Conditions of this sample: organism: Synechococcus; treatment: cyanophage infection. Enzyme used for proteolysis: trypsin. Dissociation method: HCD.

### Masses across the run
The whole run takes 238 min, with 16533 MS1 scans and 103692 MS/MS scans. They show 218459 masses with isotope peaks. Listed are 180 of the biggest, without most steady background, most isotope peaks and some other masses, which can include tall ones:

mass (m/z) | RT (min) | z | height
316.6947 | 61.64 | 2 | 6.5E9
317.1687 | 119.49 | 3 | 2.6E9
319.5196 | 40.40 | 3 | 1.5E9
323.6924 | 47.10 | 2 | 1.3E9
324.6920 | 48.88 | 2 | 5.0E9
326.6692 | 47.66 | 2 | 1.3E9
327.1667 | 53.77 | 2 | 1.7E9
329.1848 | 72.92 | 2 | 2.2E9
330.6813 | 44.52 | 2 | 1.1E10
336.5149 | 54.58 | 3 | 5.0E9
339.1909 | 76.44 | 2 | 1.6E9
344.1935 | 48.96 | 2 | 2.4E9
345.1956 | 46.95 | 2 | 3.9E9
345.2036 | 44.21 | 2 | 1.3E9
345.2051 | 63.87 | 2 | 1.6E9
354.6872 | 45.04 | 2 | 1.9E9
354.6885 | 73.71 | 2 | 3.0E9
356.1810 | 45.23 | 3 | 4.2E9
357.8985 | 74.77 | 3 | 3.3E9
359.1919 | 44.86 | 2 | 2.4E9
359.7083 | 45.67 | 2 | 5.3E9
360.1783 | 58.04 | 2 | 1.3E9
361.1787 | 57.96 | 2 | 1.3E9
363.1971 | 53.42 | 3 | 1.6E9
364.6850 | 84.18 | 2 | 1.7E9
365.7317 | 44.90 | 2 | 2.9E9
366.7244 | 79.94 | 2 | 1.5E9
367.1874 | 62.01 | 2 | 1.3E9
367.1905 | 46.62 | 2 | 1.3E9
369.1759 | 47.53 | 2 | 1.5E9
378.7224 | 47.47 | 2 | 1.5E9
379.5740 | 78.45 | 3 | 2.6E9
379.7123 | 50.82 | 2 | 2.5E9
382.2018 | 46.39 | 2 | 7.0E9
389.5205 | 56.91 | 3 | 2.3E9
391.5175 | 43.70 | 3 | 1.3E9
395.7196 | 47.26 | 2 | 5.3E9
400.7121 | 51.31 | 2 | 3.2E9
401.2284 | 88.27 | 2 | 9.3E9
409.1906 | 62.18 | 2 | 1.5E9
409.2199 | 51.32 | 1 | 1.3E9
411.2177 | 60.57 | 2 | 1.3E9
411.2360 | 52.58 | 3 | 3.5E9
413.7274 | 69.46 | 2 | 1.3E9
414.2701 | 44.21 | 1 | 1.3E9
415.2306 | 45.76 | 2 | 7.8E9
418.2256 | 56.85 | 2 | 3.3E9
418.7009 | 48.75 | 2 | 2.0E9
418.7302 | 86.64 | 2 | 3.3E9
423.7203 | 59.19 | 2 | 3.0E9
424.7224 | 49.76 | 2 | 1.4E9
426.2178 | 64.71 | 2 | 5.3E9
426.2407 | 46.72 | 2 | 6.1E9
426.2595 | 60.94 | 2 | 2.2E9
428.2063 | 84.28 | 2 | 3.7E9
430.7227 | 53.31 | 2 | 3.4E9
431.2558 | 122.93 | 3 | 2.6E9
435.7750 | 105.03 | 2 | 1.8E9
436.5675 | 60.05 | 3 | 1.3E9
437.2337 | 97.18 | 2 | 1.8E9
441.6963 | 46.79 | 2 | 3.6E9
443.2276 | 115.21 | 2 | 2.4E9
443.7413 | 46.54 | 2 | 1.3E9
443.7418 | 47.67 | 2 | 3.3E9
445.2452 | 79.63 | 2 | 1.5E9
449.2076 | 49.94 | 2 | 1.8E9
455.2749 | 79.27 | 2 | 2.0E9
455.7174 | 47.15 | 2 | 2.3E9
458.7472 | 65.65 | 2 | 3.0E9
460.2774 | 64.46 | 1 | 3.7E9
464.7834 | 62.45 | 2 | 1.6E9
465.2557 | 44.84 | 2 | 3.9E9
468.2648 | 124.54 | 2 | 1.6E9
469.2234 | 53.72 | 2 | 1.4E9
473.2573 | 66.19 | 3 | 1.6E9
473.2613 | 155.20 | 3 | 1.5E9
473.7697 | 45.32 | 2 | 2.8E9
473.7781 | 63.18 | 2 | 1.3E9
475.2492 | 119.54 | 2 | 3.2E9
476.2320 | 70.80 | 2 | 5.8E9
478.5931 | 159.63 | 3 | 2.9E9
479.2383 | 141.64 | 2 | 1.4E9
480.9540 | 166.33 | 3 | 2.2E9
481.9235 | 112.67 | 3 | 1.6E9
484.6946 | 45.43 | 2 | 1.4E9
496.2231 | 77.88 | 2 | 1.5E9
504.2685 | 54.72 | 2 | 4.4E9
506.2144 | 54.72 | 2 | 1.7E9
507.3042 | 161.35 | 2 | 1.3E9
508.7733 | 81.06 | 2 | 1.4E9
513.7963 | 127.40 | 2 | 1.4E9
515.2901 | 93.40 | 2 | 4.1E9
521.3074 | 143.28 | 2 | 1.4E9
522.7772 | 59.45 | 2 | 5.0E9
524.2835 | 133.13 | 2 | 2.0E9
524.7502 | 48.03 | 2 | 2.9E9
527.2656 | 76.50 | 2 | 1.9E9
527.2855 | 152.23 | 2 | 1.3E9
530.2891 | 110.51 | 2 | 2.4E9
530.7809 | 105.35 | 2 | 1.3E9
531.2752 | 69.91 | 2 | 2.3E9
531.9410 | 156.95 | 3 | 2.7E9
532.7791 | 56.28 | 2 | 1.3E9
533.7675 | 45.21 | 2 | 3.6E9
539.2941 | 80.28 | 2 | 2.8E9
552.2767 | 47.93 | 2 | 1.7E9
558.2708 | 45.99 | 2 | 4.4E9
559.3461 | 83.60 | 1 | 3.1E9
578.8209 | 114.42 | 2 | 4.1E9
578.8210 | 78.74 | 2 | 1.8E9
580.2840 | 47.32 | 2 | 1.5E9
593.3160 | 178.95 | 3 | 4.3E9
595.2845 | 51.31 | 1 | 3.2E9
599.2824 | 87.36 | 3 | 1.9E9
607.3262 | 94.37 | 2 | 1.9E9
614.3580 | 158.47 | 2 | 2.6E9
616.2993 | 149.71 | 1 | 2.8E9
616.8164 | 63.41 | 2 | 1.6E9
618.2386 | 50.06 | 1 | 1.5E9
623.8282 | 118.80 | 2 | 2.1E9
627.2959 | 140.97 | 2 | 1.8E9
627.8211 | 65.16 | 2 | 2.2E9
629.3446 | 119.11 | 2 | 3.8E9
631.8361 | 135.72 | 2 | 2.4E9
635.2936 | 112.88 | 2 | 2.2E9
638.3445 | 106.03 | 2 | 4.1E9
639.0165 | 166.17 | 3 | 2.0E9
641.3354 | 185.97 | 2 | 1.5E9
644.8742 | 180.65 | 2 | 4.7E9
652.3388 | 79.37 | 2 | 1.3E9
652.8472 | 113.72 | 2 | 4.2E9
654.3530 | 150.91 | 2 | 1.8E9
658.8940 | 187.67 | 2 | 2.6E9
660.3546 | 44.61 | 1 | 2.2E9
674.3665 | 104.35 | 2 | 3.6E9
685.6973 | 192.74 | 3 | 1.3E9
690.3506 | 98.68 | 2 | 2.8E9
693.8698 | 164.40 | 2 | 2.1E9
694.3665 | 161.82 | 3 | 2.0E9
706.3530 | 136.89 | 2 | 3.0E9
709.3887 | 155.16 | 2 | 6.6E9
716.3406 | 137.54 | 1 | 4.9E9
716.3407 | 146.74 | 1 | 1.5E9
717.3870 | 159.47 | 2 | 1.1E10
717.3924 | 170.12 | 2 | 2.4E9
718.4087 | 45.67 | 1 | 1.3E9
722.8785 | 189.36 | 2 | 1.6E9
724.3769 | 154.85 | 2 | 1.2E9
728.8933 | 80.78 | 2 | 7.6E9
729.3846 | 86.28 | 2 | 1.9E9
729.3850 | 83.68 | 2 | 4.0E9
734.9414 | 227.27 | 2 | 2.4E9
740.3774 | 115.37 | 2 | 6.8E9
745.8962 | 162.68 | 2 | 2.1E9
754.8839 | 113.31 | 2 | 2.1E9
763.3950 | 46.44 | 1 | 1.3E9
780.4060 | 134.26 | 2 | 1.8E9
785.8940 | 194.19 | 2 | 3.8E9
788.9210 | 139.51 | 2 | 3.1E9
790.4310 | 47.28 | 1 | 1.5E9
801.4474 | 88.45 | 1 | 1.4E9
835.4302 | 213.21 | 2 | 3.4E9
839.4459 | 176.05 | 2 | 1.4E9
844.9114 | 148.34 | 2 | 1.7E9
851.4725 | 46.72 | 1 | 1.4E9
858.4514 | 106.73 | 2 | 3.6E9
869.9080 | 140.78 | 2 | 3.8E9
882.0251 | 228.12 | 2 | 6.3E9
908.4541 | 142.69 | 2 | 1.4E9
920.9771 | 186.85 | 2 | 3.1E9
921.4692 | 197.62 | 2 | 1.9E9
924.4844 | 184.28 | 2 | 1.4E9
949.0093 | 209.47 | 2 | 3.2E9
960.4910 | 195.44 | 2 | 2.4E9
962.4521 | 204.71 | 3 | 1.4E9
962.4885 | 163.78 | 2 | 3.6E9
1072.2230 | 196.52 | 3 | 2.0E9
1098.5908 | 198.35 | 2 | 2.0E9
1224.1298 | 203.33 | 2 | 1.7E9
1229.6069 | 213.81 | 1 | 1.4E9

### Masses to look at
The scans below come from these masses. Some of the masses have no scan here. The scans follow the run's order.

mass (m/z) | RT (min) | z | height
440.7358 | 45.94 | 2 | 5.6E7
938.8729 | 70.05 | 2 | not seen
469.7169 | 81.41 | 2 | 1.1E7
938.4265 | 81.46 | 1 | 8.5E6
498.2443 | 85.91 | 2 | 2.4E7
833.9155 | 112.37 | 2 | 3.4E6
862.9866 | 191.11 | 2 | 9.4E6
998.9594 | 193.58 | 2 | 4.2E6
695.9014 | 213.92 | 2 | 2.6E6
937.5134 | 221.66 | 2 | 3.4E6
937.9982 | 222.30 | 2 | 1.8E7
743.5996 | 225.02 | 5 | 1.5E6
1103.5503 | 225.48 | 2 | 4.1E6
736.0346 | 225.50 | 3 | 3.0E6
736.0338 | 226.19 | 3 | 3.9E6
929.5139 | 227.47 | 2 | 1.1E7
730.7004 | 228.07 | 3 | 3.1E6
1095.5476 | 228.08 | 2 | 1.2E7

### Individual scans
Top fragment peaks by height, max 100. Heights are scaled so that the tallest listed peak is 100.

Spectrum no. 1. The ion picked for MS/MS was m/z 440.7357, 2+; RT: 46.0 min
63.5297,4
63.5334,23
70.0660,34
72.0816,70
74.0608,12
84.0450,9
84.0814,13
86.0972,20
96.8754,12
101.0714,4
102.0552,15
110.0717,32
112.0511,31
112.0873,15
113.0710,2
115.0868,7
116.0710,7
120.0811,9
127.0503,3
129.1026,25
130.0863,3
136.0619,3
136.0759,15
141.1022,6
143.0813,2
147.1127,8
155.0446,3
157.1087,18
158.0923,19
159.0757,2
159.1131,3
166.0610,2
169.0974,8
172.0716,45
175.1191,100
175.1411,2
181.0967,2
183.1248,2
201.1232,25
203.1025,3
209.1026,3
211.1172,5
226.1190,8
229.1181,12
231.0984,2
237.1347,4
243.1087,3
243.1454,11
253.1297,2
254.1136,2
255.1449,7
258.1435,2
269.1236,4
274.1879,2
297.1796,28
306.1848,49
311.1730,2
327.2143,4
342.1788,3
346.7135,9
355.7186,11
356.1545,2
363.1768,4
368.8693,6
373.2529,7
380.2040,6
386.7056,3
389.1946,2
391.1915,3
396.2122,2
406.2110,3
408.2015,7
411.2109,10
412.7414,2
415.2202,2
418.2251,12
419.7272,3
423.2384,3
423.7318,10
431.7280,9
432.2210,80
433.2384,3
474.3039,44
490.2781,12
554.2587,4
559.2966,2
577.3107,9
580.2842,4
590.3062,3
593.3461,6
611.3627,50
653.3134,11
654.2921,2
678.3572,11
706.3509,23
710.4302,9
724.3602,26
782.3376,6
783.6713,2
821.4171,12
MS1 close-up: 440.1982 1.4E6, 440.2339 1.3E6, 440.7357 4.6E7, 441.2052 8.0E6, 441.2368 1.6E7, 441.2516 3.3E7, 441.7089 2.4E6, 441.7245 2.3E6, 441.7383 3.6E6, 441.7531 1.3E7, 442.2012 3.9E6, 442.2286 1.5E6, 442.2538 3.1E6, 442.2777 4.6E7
ID: RAVYSER
Conf.: firm, 99%
Other candidates: none found
Annotation: 175.1191 is y1 +R, 391.1915 is y3 +SE, 554.2587 is y4 +Y, 724.3602 is y6 +AV, 327.2143 is b3 +RAV, 490.2781 is b4 +Y, 577.3107 is b5 +S, 706.3509 is b6 +E, 157.1087 is y1-H2O, 158.0923 is y1-NH3, 269.1236 is y4-NH3^2, 211.1172 is b2-NH3, 559.2966 is b5-H2O, 678.3572 is a6, 431.7280 is p-H2O^2, 432.2210 is p-NH3^2, 72.0816 is V immonium, 84.0450 is E-H2O immonium, 102.0552 is E immonium, 112.0873 is R-NH3 immonium, 136.0759 is Y immonium

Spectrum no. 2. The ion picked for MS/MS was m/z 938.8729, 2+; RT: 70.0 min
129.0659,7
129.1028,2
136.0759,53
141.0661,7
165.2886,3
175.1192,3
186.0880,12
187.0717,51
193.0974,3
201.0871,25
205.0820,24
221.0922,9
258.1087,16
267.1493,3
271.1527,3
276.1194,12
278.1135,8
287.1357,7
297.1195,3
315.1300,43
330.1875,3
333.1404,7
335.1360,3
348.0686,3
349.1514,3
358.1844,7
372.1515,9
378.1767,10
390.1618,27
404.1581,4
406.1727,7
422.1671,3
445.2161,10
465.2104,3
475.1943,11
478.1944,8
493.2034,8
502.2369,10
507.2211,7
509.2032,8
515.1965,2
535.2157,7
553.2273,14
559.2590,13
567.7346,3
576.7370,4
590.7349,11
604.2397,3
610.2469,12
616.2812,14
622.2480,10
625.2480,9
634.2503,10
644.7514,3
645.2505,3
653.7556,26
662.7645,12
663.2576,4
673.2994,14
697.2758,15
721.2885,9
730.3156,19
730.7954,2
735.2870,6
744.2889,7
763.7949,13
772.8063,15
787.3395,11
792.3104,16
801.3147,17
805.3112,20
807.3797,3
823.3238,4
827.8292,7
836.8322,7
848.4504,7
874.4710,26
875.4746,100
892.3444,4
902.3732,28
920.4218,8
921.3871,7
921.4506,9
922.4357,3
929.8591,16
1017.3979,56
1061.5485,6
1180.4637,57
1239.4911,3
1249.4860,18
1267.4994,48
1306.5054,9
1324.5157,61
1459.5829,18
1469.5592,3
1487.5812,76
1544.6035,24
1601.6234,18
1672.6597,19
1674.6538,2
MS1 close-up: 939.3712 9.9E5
ID: [+57.0215]-RGSSGGGGGGDDYSGYGGAEG
Conf.: tentative, 60%
Other candidates: none found
Annotation: 205.0820 is y2 +EG, 276.1194 is y3 +A, 333.1404 is y4 +G, 390.1618 is y5 +G, 553.2273 is y6 +Y, 610.2469 is y7 +G, 697.2758 is y8 +S, 271.1527 is b2 +[+57.0215]-RG, 358.1844 is b3 +S, 445.2161 is b4 +S, 502.2369 is b5 +G, 559.2590 is b6 +G, 616.2812 is b7 +G, 673.2994 is b8 +G, 787.3395 is b10 +GG, 902.3732 is b11 +D, 1017.3979 is b12 +D, 509.2032 is b12^2, 1180.4637 is b13 +Y, 590.7349 is b13^2, 1267.4994 is b14 +S, 634.2503 is b14^2, 1324.5157 is b15 +G, 662.7645 is b15^2, 1487.5812 is b16 +Y, 744.2889 is b16^2, 1544.6035 is b17 +G, 772.8063 is b17^2, 1601.6234 is b18 +G, 801.3147 is b18^2, 1672.6597 is b19 +A, 836.8322 is b19^2, 187.0717 is y2-H2O, 258.1087 is y3-H2O, 315.1300 is y4-H2O, 372.1515 is y5-H2O, 535.2157 is y6-H2O, 1249.4860 is b14-H2O, 625.2480 is b14-H2O^2, 1306.5054 is b15-H2O, 653.7556 is b15-H2O^2, 1469.5592 is b16-H2O, 735.2870 is b16-H2O^2, 763.7949 is b17-H2O^2, 792.3104 is b18-H2O^2, 827.8292 is b19-H2O^2, 892.3444 is b20-H2O^2, 330.1875 is a3, 1459.5829 is a16, 929.8591 is p-H2O^2, 129.0659 is internal GA, 186.0880 is internal GGA, 193.0974 is internal GY-CO, 201.0871 is internal AE, 221.0922 is internal GY, 278.1135 is internal GYG, 335.1360 is internal GYGG, 349.1514 is internal YGGA, 136.0759 is Y immonium

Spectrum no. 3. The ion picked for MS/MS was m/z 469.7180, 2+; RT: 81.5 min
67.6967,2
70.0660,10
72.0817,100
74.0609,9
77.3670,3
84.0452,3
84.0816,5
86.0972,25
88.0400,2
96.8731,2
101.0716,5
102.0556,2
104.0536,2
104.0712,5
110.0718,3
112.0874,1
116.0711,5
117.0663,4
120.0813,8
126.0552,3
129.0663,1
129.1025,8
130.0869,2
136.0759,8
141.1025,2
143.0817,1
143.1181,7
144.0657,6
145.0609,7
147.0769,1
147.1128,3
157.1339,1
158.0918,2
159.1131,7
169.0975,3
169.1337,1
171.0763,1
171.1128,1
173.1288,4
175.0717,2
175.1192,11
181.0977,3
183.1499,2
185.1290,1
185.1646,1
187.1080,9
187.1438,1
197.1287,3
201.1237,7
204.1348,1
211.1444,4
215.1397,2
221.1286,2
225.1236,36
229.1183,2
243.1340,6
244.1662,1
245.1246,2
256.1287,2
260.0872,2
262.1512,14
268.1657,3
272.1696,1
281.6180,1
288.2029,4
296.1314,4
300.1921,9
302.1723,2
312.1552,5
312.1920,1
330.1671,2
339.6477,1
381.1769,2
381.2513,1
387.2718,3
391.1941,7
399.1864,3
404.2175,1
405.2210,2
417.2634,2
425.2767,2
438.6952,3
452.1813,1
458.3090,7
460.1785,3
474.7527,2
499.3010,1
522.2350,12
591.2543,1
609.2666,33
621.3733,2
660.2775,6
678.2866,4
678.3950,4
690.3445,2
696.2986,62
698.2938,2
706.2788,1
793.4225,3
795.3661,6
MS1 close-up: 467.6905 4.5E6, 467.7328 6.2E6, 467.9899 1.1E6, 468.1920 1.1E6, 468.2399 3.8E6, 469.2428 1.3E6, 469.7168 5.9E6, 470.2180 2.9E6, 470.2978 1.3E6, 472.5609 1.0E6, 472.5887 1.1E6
ID: [+42.0106]-TVSSMESR
Conf.: firm, 99%
Other candidates: none found
Annotation: 175.1192 is y1 +R, 262.1512 is y2 +S, 391.1941 is y3 +E, 522.2350 is y4 +M, 609.2666 is y5 +S, 696.2986 is y6 +S, 795.3661 is y7 +V, 144.0657 is b1 +[+42.0106]-T, 243.1340 is b2 +V, 330.1671 is b3 +S, 158.0918 is y1-NH3, 245.1246 is y2-NH3, 591.2543 is y5-H2O, 296.1314 is y5-H2O^2, 678.2866 is y6-H2O, 339.6477 is y6-H2O^2, 225.1236 is b2-H2O, 312.1552 is b3-H2O, 399.1864 is b4-H2O, 116.0711 is a1, 215.1397 is a2, 302.1723 is a3, 147.0769 is internal SS-CO, 159.1131 is internal VS-CO, 169.0975 is internal VS-H2O, 175.0717 is internal SS, 187.1080 is internal VS, 72.0817 is V immonium, 74.0609 is T immonium, 84.0452 is E-H2O immonium, 102.0556 is E immonium, 104.0536 is M immonium, 112.0874 is R-NH3 immonium

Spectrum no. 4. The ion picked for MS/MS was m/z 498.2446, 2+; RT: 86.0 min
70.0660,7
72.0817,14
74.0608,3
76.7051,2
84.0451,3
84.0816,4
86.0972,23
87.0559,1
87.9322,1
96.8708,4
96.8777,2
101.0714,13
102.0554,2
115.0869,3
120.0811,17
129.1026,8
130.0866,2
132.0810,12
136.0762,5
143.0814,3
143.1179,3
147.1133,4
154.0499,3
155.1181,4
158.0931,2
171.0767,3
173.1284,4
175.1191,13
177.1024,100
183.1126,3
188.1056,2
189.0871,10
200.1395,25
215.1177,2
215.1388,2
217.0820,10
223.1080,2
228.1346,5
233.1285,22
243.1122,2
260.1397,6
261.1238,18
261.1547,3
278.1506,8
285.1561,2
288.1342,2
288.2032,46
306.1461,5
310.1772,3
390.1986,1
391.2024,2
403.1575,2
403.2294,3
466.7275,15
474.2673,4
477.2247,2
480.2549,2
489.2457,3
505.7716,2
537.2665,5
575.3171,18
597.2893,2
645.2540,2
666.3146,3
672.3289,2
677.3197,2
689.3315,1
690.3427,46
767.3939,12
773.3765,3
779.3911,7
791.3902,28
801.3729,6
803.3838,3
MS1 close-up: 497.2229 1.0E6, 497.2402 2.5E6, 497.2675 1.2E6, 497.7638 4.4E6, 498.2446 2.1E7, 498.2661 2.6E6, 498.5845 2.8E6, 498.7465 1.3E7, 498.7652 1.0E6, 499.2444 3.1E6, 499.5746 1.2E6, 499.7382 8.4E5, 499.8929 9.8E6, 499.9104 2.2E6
ID: [+57.0215]-FTDTADLR
Conf.: fair, 80%
Other candidates: none found
Annotation: 175.1191 is y1 +R, 288.2032 is y2 +L, 403.2294 is y3 +D, 474.2673 is y4 +A, 575.3171 is y5 +T, 690.3427 is y6 +D, 791.3902 is y7 +T, 306.1461 is b2 +[+57.0215]-FT, 158.0931 is y1-NH3, 672.3289 is y6-H2O, 773.3765 is y7-H2O, 288.1342 is b2-H2O, 403.1575 is b3-H2O, 177.1024 is a1, 278.1506 is a2, 189.0871 is internal TD-CO, 217.0820 is internal TD, 74.0608 is T immonium, 86.0972 is L/I immonium, 120.0811 is F immonium

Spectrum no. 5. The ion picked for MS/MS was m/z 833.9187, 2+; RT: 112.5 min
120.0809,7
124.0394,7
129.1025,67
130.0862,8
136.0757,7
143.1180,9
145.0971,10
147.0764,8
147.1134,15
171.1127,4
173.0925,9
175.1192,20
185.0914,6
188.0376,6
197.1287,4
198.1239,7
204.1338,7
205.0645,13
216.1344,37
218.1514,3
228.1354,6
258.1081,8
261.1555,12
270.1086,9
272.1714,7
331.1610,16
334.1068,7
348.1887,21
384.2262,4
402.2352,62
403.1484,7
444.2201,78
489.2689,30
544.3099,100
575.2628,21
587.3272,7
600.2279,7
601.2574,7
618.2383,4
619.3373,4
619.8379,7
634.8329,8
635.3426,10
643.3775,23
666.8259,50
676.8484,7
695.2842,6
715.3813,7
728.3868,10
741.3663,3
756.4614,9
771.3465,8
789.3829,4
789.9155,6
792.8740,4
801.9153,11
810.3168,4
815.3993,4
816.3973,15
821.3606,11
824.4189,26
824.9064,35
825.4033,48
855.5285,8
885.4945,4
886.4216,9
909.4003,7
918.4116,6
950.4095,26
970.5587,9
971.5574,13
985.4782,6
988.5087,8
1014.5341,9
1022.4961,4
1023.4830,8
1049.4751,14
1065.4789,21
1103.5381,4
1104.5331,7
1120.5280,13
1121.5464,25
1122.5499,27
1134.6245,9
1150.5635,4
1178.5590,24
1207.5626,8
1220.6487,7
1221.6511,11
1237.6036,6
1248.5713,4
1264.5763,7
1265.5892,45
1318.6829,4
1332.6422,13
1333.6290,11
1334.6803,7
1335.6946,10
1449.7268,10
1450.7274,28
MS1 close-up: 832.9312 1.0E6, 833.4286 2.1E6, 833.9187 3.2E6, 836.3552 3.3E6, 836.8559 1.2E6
ID: NAEDRGQFFISPGTK
Conf.: firm, 99%
Other candidates: none found
Annotation: 147.1134 is y1 +K, 402.2352 is y4 +PGT, 489.2689 is y5 +S, 619.3373 is y11^2, 676.8484 is y12^2 +D, 741.3663 is y13^2 +E, 771.3465 is b7, 918.4116 is b8 +F, 1065.4789 is b9 +F, 1178.5590 is b10 +I, 1265.5892 is b11 +S, 129.1025 is y1-H2O, 130.0862 is y1-NH3, 384.2262 is y4-H2O, 1220.6487 is y11-NH3, 1334.6803 is y12-H2O, 1248.5713 is b11-NH3, 1150.5635 is a10, 1237.6036 is a11, 824.9064 is p-H2O^2, 825.4033 is p-NH3^2, 120.0809 is F immonium, 1221.6511 is y11-NH3 M+1, 1335.6946 is y12-H2O M+1

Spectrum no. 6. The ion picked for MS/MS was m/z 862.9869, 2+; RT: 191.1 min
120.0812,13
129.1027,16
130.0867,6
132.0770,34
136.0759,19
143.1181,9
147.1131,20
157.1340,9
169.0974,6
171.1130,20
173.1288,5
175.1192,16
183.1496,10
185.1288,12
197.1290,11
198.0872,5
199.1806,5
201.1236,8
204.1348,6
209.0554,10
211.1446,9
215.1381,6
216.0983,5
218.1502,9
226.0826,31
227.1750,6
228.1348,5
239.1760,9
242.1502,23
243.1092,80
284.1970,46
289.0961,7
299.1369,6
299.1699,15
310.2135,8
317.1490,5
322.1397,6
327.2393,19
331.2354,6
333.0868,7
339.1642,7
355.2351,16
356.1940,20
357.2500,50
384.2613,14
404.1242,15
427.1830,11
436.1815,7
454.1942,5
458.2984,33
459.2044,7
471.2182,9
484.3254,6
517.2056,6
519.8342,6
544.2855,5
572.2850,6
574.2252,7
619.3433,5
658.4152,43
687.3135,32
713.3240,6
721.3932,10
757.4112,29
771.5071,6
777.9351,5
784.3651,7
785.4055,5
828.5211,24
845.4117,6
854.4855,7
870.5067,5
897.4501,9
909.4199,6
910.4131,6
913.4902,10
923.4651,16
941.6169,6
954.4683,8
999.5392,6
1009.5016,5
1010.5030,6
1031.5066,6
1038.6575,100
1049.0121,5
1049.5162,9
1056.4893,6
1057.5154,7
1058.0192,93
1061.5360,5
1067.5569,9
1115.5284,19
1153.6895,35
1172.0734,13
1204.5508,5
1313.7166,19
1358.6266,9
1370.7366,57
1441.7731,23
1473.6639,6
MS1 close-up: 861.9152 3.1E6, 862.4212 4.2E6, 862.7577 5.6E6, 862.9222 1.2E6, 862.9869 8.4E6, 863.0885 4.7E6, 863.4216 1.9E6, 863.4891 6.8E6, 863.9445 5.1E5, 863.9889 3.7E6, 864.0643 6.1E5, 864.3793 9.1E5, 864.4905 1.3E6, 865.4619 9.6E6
ID: IGLAGC[+57.0215]DPLGITVTPIK
Conf.: firm, 99%
Other candidates: none found
Annotation: 147.1131 is y1 +K, 357.2500 is y3 +PI, 458.2984 is y4 +T, 658.4152 is y6 +TV, 828.5211 is y8 +GI, 1038.6575 is y10 +PL, 519.8342 is y10^2, 1153.6895 is y11 +D, 1313.7166 is y12 +C[+57.0215], 1370.7366 is y13 +G, 1441.7731 is y14 +A, 721.3932 is y14^2, 777.9351 is y15^2 +L, 171.1130 is b2 +IG, 284.1970 is b3 +L, 355.2351 is b4 +A, 572.2850 is b6 +GC[+57.0215], 687.3135 is b7 +D, 784.3651 is b8 +P, 897.4501 is b9 +L, 954.4683 is b10 +G, 1067.5569 is b11 +I, 129.1027 is y1-H2O, 130.0867 is y1-NH3, 143.1181 is a2, 327.2393 is a4, 157.1340 is internal LA-CO, 173.1288 is internal TV-CO, 183.1496 is internal PL-CO, 185.1288 is internal LA, 197.1290 is internal IT-H2O, 201.1236 is internal TV, 211.1446 is internal PL, 215.1381 is internal IT, 242.1502 is internal GLA, 289.0961 is internal AGC[+57.0215], 299.1699 is internal GLAG, 333.0868 is internal GC[+57.0215]D, 404.1242 is internal AGC[+57.0215]D

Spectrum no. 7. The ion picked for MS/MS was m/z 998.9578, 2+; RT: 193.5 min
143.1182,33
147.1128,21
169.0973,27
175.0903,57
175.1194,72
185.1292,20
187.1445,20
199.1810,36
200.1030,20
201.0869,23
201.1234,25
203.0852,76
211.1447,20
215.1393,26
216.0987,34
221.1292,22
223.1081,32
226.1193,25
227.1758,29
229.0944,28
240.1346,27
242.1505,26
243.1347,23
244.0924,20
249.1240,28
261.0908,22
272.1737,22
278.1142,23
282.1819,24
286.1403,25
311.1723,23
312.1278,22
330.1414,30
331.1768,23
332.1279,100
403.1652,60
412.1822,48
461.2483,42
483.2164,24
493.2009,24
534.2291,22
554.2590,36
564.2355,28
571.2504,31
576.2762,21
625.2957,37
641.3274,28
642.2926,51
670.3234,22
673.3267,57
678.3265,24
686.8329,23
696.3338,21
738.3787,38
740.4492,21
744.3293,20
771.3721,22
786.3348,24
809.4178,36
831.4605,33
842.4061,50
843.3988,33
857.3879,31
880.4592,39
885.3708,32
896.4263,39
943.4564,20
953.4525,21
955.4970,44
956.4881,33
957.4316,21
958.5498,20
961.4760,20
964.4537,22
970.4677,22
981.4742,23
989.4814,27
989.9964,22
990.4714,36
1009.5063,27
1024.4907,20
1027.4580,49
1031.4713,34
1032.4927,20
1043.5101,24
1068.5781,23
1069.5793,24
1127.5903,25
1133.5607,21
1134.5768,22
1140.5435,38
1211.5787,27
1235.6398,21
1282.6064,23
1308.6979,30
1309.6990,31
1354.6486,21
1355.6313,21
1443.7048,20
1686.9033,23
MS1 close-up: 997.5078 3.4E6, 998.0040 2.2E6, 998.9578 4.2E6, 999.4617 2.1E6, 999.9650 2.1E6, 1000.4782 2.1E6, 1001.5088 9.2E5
ID: AMEAPAAGDAAALAAYNNTFG
Conf.: firm, 99%
Other candidates: none found
Annotation: 223.1081 is y2 +FG, 786.3348 is y7, 857.3879 is y8 +A, 970.4677 is y9 +L, 1355.6313 is y14, 203.0852 is b2 +AM, 332.1279 is b3 +E, 403.1652 is b4 +A, 571.2504 is b6 +PA, 642.2926 is b7 +A, 885.3708 is b10 +GDA, 1027.4580 is b12 +AA, 1140.5435 is b13 +L, 1211.5787 is b14 +A, 1282.6064 is b15 +A, 534.2291 is y5-H2O, 953.4525 is y9-NH3, 1024.4907 is y10-NH3, 175.0903 is a2, 200.1030 is internal AAG, 240.1346 is internal APA, 244.0924 is internal AGD, 311.1723 is internal APAA, 330.1414 is internal NNT, 412.1822 is internal PAAGD

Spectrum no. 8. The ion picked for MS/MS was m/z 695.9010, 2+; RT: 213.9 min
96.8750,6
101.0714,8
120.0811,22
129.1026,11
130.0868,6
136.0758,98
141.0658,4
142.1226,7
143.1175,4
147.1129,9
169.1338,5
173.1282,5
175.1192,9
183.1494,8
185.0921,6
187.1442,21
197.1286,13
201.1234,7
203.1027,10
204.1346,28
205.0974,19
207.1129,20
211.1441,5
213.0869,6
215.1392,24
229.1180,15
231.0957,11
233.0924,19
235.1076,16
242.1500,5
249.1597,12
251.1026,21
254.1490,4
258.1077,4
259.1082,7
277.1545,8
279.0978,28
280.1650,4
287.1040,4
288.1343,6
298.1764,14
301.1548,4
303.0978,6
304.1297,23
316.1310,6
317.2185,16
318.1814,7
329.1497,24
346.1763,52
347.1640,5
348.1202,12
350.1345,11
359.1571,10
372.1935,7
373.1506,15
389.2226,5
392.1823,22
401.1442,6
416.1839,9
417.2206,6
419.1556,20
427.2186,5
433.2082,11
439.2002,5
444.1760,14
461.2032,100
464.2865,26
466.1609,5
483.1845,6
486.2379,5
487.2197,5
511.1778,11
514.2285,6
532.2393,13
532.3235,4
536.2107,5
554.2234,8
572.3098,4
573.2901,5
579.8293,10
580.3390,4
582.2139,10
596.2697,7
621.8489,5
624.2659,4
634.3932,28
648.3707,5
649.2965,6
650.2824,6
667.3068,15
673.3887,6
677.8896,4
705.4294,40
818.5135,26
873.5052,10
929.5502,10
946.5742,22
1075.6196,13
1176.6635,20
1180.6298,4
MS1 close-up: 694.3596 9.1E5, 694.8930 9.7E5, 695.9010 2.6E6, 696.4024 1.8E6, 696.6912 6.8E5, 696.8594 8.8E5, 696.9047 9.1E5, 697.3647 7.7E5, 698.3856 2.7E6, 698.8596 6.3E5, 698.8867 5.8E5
ID: LTTEQLAGIFLGK
Conf.: firm, 99%
Other candidates: none found
Annotation: 147.1129 is y1 +K, 204.1346 is y2 +G, 317.2185 is y3 +L, 464.2865 is y4 +F, 634.3932 is y6 +GI, 705.4294 is y7 +A, 818.5135 is y8 +L, 946.5742 is y9 +Q, 1075.6196 is y10 +E, 1176.6635 is y11 +T, 215.1392 is b2 +LT, 573.2901 is b5 +TEQ, 129.1026 is y1-H2O, 130.0868 is y1-NH3, 929.5502 is y9-NH3, 579.8293 is y11-H2O^2, 197.1286 is b2-H2O, 298.1764 is b3-H2O, 427.2186 is b4-H2O, 187.1442 is a2, 242.1500 is internal LAG, 318.1814 is internal GIF, 359.1571 is internal TEQ, 101.0714 is Q immonium, 120.0811 is F immonium

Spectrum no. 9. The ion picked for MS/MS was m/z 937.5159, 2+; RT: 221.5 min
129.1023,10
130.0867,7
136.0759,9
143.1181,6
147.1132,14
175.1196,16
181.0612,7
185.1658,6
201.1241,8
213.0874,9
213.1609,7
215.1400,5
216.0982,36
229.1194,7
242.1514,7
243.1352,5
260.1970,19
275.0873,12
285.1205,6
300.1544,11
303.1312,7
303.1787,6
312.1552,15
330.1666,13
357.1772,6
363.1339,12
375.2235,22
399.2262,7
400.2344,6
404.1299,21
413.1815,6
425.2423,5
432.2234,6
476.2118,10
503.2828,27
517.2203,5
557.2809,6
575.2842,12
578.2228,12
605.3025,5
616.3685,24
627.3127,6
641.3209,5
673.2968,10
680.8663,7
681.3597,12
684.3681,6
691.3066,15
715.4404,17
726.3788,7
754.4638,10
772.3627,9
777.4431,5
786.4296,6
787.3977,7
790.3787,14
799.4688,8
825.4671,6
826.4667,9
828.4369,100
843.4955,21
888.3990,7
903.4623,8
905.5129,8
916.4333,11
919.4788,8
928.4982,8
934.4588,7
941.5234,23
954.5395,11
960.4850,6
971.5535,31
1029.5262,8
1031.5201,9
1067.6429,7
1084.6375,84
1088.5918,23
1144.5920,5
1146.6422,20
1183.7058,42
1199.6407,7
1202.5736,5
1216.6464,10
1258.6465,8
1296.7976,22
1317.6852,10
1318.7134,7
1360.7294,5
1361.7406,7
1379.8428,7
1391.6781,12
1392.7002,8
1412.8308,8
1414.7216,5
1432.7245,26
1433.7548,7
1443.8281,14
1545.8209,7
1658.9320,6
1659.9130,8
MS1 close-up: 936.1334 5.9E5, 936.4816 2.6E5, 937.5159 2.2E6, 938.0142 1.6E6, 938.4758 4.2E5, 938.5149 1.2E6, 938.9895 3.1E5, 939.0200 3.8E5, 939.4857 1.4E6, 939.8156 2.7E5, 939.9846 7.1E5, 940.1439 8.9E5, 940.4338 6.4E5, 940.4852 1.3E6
ID: SQSQM[+15.9949]LVLQQVLQDLK
Conf.: good, 90%
Other candidates: none found
Annotation: 147.1132 is y1 +K, 260.1970 is y2 +L, 375.2235 is y3 +D, 503.2828 is y4 +Q, 616.3685 is y5 +L, 715.4404 is y6 +V, 843.4955 is y7 +Q, 971.5535 is y8 +Q, 1084.6375 is y9 +L, 1183.7058 is y10 +V, 1296.7976 is y11 +L, 1443.8281 is y12 +M[+15.9949], 216.0982 is b2 +SQ, 303.1312 is b3 +S, 578.2228 is b5 +QM[+15.9949], 691.3066 is b6 +L, 790.3787 is b7 +V, 903.4623 is b8 +L, 1031.5201 is b9 +Q, 1258.6465 is b11 +QV, 129.1023 is y1-H2O, 130.0867 is y1-NH3, 826.4667 is y7-NH3, 777.4431 is y13-H2O^2, 285.1205 is b3-H2O, 413.1815 is b4-H2O, 627.3127 is b6-CH4SO, 673.2968 is b6-H2O, 726.3788 is b7-CH4SO, 772.3627 is b7-H2O, 905.5129 is p-CH4SO^2, 928.4982 is p-H2O^2, 185.1658 is internal LV-CO, 201.1241 is internal DL-CO, 213.1609 is internal LV, 229.1194 is internal DL, 242.1514 is internal LQ, 357.1772 is internal LQD, 363.1339 is internal SQM[+15.9949]

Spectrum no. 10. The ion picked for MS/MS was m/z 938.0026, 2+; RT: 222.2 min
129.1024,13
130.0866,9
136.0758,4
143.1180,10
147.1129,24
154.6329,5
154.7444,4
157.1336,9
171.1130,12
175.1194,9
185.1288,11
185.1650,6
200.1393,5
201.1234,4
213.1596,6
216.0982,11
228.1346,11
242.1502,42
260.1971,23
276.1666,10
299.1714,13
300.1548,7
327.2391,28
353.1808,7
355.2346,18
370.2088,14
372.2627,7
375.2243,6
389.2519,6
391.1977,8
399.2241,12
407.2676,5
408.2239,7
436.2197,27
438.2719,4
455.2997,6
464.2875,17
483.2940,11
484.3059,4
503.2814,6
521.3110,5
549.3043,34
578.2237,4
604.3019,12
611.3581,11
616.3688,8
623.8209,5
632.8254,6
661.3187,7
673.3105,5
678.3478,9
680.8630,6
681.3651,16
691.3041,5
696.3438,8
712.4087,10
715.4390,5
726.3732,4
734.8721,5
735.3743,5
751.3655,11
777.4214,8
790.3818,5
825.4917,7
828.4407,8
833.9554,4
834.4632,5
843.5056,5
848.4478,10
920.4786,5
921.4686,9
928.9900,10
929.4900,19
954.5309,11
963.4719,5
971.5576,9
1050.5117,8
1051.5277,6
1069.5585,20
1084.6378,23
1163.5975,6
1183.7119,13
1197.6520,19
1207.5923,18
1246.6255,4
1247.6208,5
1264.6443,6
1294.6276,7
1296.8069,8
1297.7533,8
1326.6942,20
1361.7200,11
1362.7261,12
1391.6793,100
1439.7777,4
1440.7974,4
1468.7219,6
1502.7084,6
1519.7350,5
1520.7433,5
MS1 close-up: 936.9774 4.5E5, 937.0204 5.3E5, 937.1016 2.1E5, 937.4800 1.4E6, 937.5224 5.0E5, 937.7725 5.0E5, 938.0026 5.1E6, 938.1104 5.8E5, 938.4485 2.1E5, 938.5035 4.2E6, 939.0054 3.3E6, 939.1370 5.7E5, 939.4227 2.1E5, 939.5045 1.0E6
ID: SQSQM[+15.9949]LVLQQVLQDLK selected as M+1
Conf.: good, 90%
Other candidates: none found
Annotation: 147.1129 is y1 +K, 260.1971 is y2 +L, 375.2243 is y3 +D, 503.2814 is y4 +Q, 616.3688 is y5 +L, 715.4390 is y6 +V, 843.5056 is y7 +Q, 971.5576 is y8 +Q, 1084.6378 is y9 +L, 1183.7119 is y10 +V, 1296.8069 is y11 +L, 216.0982 is b2 +SQ, 578.2237 is b5 +SQM[+15.9949], 691.3041 is b6 +L, 790.3818 is b7 +V, 129.1024 is y1-H2O, 130.0866 is y1-NH3, 825.4917 is y7-H2O, 954.5309 is y8-NH3, 673.3105 is b6-H2O, 928.9900 is p-NH3^2, 929.4900 is p-NH3^2 M+1

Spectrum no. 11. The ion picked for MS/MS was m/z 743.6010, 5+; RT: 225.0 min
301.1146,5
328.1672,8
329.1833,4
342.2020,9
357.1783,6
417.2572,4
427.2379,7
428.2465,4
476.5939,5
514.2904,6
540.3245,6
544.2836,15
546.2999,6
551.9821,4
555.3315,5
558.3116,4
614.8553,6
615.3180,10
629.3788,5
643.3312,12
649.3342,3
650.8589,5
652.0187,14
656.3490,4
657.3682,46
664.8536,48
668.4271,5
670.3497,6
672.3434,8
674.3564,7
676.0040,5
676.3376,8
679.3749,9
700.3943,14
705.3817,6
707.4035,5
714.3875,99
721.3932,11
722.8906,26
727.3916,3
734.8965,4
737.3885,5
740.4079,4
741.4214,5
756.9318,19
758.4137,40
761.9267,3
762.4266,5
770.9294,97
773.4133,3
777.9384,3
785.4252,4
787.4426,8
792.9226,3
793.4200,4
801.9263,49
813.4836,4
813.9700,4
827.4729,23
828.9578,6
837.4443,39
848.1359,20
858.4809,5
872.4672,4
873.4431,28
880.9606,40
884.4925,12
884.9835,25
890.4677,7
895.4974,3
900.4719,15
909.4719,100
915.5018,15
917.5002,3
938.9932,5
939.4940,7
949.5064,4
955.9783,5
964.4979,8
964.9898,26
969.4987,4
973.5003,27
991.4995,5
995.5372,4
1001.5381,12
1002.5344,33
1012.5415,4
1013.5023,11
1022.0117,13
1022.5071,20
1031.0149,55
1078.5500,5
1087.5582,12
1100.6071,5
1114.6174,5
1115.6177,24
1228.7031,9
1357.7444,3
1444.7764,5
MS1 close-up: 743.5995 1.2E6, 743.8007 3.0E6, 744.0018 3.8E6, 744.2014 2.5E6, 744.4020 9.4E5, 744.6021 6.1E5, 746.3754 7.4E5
ID: RATGSAITDKPMVVLIDQGSASASEILSGALQENKR
Conf.: good, 90%
Other candidates: none found
Annotation: 417.2572 is y3 +NKR, 546.2999 is y4 +E, 674.3564 is y5 +Q, 787.4426 is y6 +L, 858.4809 is y7 +A, 915.5018 is y8 +G, 1002.5344 is y9 +S, 1115.6177 is y10 +L, 558.3116 is y10^2, 1228.7031 is y11 +I, 614.8553 is y11^2, 1357.7444 is y12 +E, 679.3749 is y12^2, 1444.7764 is y13 +S, 722.8906 is y13^2, 801.9263 is y15^2 +SA, 837.4443 is y16^2 +A, 880.9606 is y17^2 +S, 909.4719 is y18^2 +G, 973.5003 is y19^2 +Q, 649.3342 is y19^3, 1031.0149 is y20^2 +D, 1087.5582 is y21^2 +I, 544.2836 is b6, 657.3682 is b7 +I, 758.4137 is b8 +T, 873.4431 is b9 +D, 1001.5381 is b10 +K, 615.3180 is b12^2 +PM, 664.8536 is b13^2 +V, 714.3875 is b14^2 +V, 476.5939 is b14^3, 770.9294 is b15^2 +L, 514.2904 is b15^3, 827.4729 is b16^2 +I, 551.9821 is b16^3, 884.9835 is b17^2 +D, 652.0187 is b19^3 +QG, 656.3490 is y5-H2O, 792.9226 is y15-H2O^2, 793.4200 is y15-NH3^2, 900.4719 is y18-H2O^2, 964.4979 is y19-H2O^2, 964.9898 is y19-NH3^2, 1022.0117 is y20-H2O^2, 1022.5071 is y20-NH3^2, 1078.5500 is y21-H2O^2, 740.4079 is b8-H2O, 705.3817 is b14-H2O^2, 761.9267 is b15-H2O^2, 301.1146 is internal DQG, 328.1672 is internal PMV, 329.1833 is internal GSAI, 342.2020 is internal LID, 357.1783 is internal IDQ, 427.2379 is internal PMVV, 540.3245 is internal PMVVL, 762.4266 is b15-H2O^2 M+1

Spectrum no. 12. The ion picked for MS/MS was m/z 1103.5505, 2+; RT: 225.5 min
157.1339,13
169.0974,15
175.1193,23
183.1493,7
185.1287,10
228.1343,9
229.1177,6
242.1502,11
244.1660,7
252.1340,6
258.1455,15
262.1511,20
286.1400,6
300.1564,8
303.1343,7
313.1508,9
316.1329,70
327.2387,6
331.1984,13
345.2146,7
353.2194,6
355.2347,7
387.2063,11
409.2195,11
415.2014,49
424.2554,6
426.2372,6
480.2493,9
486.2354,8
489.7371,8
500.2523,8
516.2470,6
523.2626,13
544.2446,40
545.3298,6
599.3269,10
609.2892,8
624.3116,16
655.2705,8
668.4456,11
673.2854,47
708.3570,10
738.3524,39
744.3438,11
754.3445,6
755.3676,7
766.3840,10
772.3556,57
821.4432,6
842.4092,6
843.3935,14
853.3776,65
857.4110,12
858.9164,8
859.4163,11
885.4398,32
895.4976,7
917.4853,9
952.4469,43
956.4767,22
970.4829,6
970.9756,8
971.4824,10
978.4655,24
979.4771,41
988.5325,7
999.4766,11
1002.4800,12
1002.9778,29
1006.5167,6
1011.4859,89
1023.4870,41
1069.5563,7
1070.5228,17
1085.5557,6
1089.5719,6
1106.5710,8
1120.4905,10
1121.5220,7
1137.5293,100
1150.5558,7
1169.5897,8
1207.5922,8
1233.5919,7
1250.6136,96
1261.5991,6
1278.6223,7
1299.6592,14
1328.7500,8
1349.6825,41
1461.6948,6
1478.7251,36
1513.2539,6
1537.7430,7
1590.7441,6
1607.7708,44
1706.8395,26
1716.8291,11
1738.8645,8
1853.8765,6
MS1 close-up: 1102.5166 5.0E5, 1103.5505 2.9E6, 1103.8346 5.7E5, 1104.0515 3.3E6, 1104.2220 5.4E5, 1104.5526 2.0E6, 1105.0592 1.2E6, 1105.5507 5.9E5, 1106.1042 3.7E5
ID: AIPAM[+15.9949]VEEVINAVDNTNFSR
Conf.: firm, 99%
Other candidates: none found
Annotation: 175.1193 is y1 +R, 262.1511 is y2 +S, 409.2195 is y3 +F, 523.2626 is y4 +N, 624.3116 is y5 +T, 738.3524 is y6 +N, 853.3776 is y7 +D, 952.4469 is y8 +V, 1023.4870 is y9 +A, 1137.5293 is y10 +N, 1250.6136 is y11 +I, 1349.6825 is y12 +V, 1478.7251 is y13 +E, 1607.7708 is y14 +E, 1706.8395 is y15 +V, 1853.8765 is y16 +M[+15.9949], 1011.4859 is y18^2 +PA, 185.1287 is b2 +AI, 353.2194 is b4 +PA, 500.2523 is b5 +M[+15.9949], 599.3269 is b6 +V, 857.4110 is b8 +EE, 956.4767 is b9 +V, 1069.5563 is b10 +I, 1233.5919 is y11-NH3, 1461.6948 is y13-NH3, 1590.7441 is y14-NH3, 1002.4800 is y18-H2O^2, 1002.9778 is y18-NH3^2, 157.1339 is a2, 169.0974 is internal PA, 228.1343 is internal IN, 229.1177 is internal VE, 286.1400 is internal AVD, 316.1329 is internal PAM[+15.9949], 415.2014 is internal PAM[+15.9949]V, 544.2446 is internal PAM[+15.9949]VE, 673.2854 is internal PAM[+15.9949]VEE

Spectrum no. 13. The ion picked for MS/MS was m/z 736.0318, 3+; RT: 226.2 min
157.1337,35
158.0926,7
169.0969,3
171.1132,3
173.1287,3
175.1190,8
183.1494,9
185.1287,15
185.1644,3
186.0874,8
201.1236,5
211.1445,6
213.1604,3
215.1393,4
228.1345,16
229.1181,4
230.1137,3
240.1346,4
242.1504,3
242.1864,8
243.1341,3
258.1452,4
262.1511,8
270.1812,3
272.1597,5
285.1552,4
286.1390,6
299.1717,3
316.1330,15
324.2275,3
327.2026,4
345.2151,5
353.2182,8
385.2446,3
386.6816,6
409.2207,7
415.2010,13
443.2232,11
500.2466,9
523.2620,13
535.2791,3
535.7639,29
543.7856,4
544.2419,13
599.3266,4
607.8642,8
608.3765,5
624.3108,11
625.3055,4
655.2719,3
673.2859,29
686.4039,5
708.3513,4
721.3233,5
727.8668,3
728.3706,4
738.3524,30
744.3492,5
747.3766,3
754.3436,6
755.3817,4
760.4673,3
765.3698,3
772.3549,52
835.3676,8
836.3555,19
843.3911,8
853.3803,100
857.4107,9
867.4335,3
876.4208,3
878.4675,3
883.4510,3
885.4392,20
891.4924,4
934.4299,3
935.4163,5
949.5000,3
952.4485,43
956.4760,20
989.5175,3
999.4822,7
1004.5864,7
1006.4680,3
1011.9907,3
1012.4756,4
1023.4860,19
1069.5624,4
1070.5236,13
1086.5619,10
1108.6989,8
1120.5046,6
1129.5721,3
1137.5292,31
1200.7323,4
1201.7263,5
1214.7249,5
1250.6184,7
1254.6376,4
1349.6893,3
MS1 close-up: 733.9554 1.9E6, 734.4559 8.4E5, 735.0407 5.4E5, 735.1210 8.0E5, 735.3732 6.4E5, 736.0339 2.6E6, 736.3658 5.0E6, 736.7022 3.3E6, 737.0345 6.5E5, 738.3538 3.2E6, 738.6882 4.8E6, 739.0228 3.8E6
The same neutral mass as scan 12, at another charge. Recurring here: scan 12's y5, y6, y7, y8, y9, y10, y11 and y12.
ID: AIPAM[+15.9949]VEEVINAVDNTNFSR
Conf.: firm, 99%
Other candidates: none found
Annotation: 175.1190 is y1 +R, 262.1511 is y2 +S, 409.2207 is y3 +F, 523.2620 is y4 +N, 624.3108 is y5 +T, 738.3524 is y6 +N, 853.3803 is y7 +D, 952.4485 is y8 +V, 1023.4860 is y9 +A, 1137.5292 is y10 +N, 1250.6184 is y11 +I, 1349.6893 is y12 +V, 185.1287 is b2 +AI, 353.2182 is b4 +PA, 599.3266 is b6 +M[+15.9949]V, 728.3706 is b7 +E, 857.4107 is b8 +E, 956.4760 is b9 +V, 1069.5624 is b10 +I, 1254.6376 is b12 +NA, 158.0926 is y1-NH3, 721.3233 is y6-NH3, 835.3676 is y7-H2O, 836.3555 is y7-NH3, 934.4299 is y8-H2O, 935.4163 is y8-NH3, 1006.4680 is y9-NH3, 1120.5046 is y10-NH3, 157.1337 is a2, 169.0969 is internal PA, 171.1132 is internal AV, 183.1494 is internal IP-CO, 185.1644 is internal VI-CO, 186.0874 is internal NA, 201.1236 is internal VE-CO, 211.1445 is internal IP, 213.1604 is internal VI, 228.1345 is internal IN, 229.1181 is internal VE, 285.1552 is internal NAV, 286.1390 is internal AVD, 299.1717 is internal INA, 316.1330 is internal PAM[+15.9949], 327.2026 is internal VIN, 415.2010 is internal PAM[+15.9949]V, 544.2419 is internal PAM[+15.9949]VE, 673.2859 is internal PAM[+15.9949]VEE

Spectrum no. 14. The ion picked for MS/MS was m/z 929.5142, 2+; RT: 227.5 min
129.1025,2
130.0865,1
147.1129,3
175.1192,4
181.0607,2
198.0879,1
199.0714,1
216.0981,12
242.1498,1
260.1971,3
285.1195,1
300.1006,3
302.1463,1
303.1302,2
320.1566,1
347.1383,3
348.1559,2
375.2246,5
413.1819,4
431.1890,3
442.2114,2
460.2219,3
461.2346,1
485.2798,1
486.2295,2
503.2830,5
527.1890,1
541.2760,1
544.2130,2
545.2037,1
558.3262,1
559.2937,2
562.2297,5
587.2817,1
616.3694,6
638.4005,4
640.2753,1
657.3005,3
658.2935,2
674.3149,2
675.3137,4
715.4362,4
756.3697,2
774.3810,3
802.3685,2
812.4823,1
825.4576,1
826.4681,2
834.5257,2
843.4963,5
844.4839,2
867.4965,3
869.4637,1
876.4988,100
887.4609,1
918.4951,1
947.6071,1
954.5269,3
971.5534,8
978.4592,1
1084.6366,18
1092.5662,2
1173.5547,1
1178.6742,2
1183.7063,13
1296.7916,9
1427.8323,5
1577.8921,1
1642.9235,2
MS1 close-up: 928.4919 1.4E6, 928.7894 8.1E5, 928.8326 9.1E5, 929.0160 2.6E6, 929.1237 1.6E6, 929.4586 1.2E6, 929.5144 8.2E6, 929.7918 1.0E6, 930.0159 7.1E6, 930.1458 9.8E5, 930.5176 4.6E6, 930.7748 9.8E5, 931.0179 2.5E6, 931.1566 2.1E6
Against scan 9, this peptide measures about 16.00 Da lighter. Shared peaks include scan 9's y4, y5, y6, y7, y8, y9, y10 and y11. Shifted by that mass: that scan's b5 to 562.2297, b6 to 675.3137, b7 to 774.3810, b8 to 887.4609, y12 to 1427.8323.
ID: SQSQMLVLQQVLQDLK
Conf.: firm, 99%
Other candidates: none found
Annotation: 147.1129 is y1 +K, 260.1971 is y2 +L, 375.2246 is y3 +D, 503.2830 is y4 +Q, 616.3694 is y5 +L, 715.4362 is y6 +V, 843.4963 is y7 +Q, 971.5534 is y8 +Q, 1084.6366 is y9 +L, 1183.7063 is y10 +V, 1296.7916 is y11 +L, 1427.8323 is y12 +M, 1642.9235 is y14 +SQ, 216.0981 is b2 +SQ, 303.1302 is b3 +S, 431.1890 is b4 +Q, 562.2297 is b5 +M, 675.3137 is b6 +L, 774.3810 is b7 +V, 887.4609 is b8 +L, 129.1025 is y1-H2O, 130.0865 is y1-NH3, 826.4681 is y7-NH3, 954.5269 is y8-NH3, 198.0879 is b2-H2O, 199.0714 is b2-NH3, 285.1195 is b3-H2O, 413.1819 is b4-H2O, 545.2037 is b5-NH3, 657.3005 is b6-H2O, 658.2935 is b6-NH3, 756.3697 is b7-H2O, 869.4637 is b8-H2O, 242.1498 is internal LQ, 347.1383 is internal SQM, 460.2219 is internal SQML

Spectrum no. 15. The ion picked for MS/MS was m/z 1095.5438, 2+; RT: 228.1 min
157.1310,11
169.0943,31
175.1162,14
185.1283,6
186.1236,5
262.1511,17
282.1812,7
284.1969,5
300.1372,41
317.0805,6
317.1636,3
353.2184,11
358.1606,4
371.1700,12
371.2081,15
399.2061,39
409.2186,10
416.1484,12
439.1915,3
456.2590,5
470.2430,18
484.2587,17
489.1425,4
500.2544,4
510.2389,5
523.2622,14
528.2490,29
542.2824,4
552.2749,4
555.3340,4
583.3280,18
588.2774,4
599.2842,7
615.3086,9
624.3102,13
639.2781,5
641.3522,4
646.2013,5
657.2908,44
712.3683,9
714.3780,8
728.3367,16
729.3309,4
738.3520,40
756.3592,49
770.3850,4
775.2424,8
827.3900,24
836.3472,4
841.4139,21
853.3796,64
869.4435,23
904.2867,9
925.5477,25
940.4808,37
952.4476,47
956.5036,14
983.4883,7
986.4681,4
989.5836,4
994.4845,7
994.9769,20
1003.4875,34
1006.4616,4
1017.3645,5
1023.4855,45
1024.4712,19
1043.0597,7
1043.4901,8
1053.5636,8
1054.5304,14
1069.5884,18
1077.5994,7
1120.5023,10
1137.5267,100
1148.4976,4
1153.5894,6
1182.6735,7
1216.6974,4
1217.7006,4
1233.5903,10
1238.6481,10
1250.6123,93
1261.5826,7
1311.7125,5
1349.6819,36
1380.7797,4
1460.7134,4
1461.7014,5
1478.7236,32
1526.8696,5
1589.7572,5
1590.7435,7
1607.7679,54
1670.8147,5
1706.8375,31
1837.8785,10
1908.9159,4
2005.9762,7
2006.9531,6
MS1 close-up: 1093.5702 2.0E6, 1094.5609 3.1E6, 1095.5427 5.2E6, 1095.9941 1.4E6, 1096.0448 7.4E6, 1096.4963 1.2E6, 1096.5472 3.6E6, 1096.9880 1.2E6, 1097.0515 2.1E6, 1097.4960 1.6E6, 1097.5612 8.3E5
Compared with scan 13, the neutral mass is about 16.00 Da lighter. The peaks in common include scan 13's y5, y6, y7, y8, y9, y10, y11 and y12. Moved by the same mass: scan 13's b6 to 583.3280, b7 to 712.3683, b8 to 841.4139, b9 to 940.4808, b10 to 1053.5636.
ID: AIPAMVEEVINAVDNTNFSR
Conf.: firm, 99%
Other candidates: none found
Annotation: 175.1162 is y1 +R, 262.1511 is y2 +S, 409.2186 is y3 +F, 523.2622 is y4 +N, 624.3102 is y5 +T, 738.3520 is y6 +N, 853.3796 is y7 +D, 952.4476 is y8 +V, 1023.4855 is y9 +A, 1137.5267 is y10 +N, 1250.6123 is y11 +I, 1349.6819 is y12 +V, 1478.7236 is y13 +E, 1607.7679 is y14 +E, 1706.8375 is y15 +V, 1837.8785 is y16 +M, 1908.9159 is y17 +A, 2005.9762 is y18 +P, 1003.4875 is y18^2, 185.1283 is b2 +AI, 282.1812 is b3 +P, 353.2184 is b4 +A, 484.2587 is b5 +M, 583.3280 is b6 +V, 712.3683 is b7 +E, 841.4139 is b8 +E, 940.4808 is b9 +V, 1053.5636 is b10 +I, 1238.6481 is b12 +NA, 836.3472 is y7-NH3, 1006.4616 is y9-NH3, 1120.5023 is y10-NH3, 1233.5903 is y11-NH3, 1460.7134 is y13-H2O, 1461.7014 is y13-NH3, 1589.7572 is y14-H2O, 1590.7435 is y14-NH3, 994.4845 is y18-H2O^2, 994.9769 is y18-NH3^2, 157.1310 is a2, 555.3340 is a6, 300.1372 is internal PAM, 358.1606 is internal VEE, 399.2061 is internal PAMV, 528.2490 is internal PAMVE, 657.2908 is internal PAMVEE

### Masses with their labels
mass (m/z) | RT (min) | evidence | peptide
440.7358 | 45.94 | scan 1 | RAVYSER
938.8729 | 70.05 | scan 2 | [+57.0215]-RGSSGGGGGGDDYSGYGGAEG (uncertain)
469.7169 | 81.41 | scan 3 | [+42.0106]-TVSSMESR
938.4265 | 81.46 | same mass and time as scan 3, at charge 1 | [+42.0106]-TVSSMESR
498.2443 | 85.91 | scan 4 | [+57.0215]-FTDTADLR (uncertain)
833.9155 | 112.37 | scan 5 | NAEDRGQFFISPGTK
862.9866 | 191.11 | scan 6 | IGLAGC[+57.0215]DPLGITVTPIK
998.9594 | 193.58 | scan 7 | AMEAPAAGDAAALAAYNNTFG
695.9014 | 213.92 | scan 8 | LTTEQLAGIFLGK
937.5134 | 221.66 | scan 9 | SQSQM[+15.9949]LVLQQVLQDLK
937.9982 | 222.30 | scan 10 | SQSQM[+15.9949]LVLQQVLQDLK selected as M+1
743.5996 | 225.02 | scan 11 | RATGSAITDKPMVVLIDQGSASASEILSGALQENKR
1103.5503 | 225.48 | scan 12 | AIPAM[+15.9949]VEEVINAVDNTNFSR
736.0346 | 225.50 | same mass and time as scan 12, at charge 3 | AIPAM[+15.9949]VEEVINAVDNTNFSR
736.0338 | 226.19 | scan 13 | AIPAM[+15.9949]VEEVINAVDNTNFSR
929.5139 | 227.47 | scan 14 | SQSQMLVLQQVLQDLK
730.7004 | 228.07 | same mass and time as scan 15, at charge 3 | AIPAMVEEVINAVDNTNFSR
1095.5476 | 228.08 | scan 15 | AIPAMVEEVINAVDNTNFSR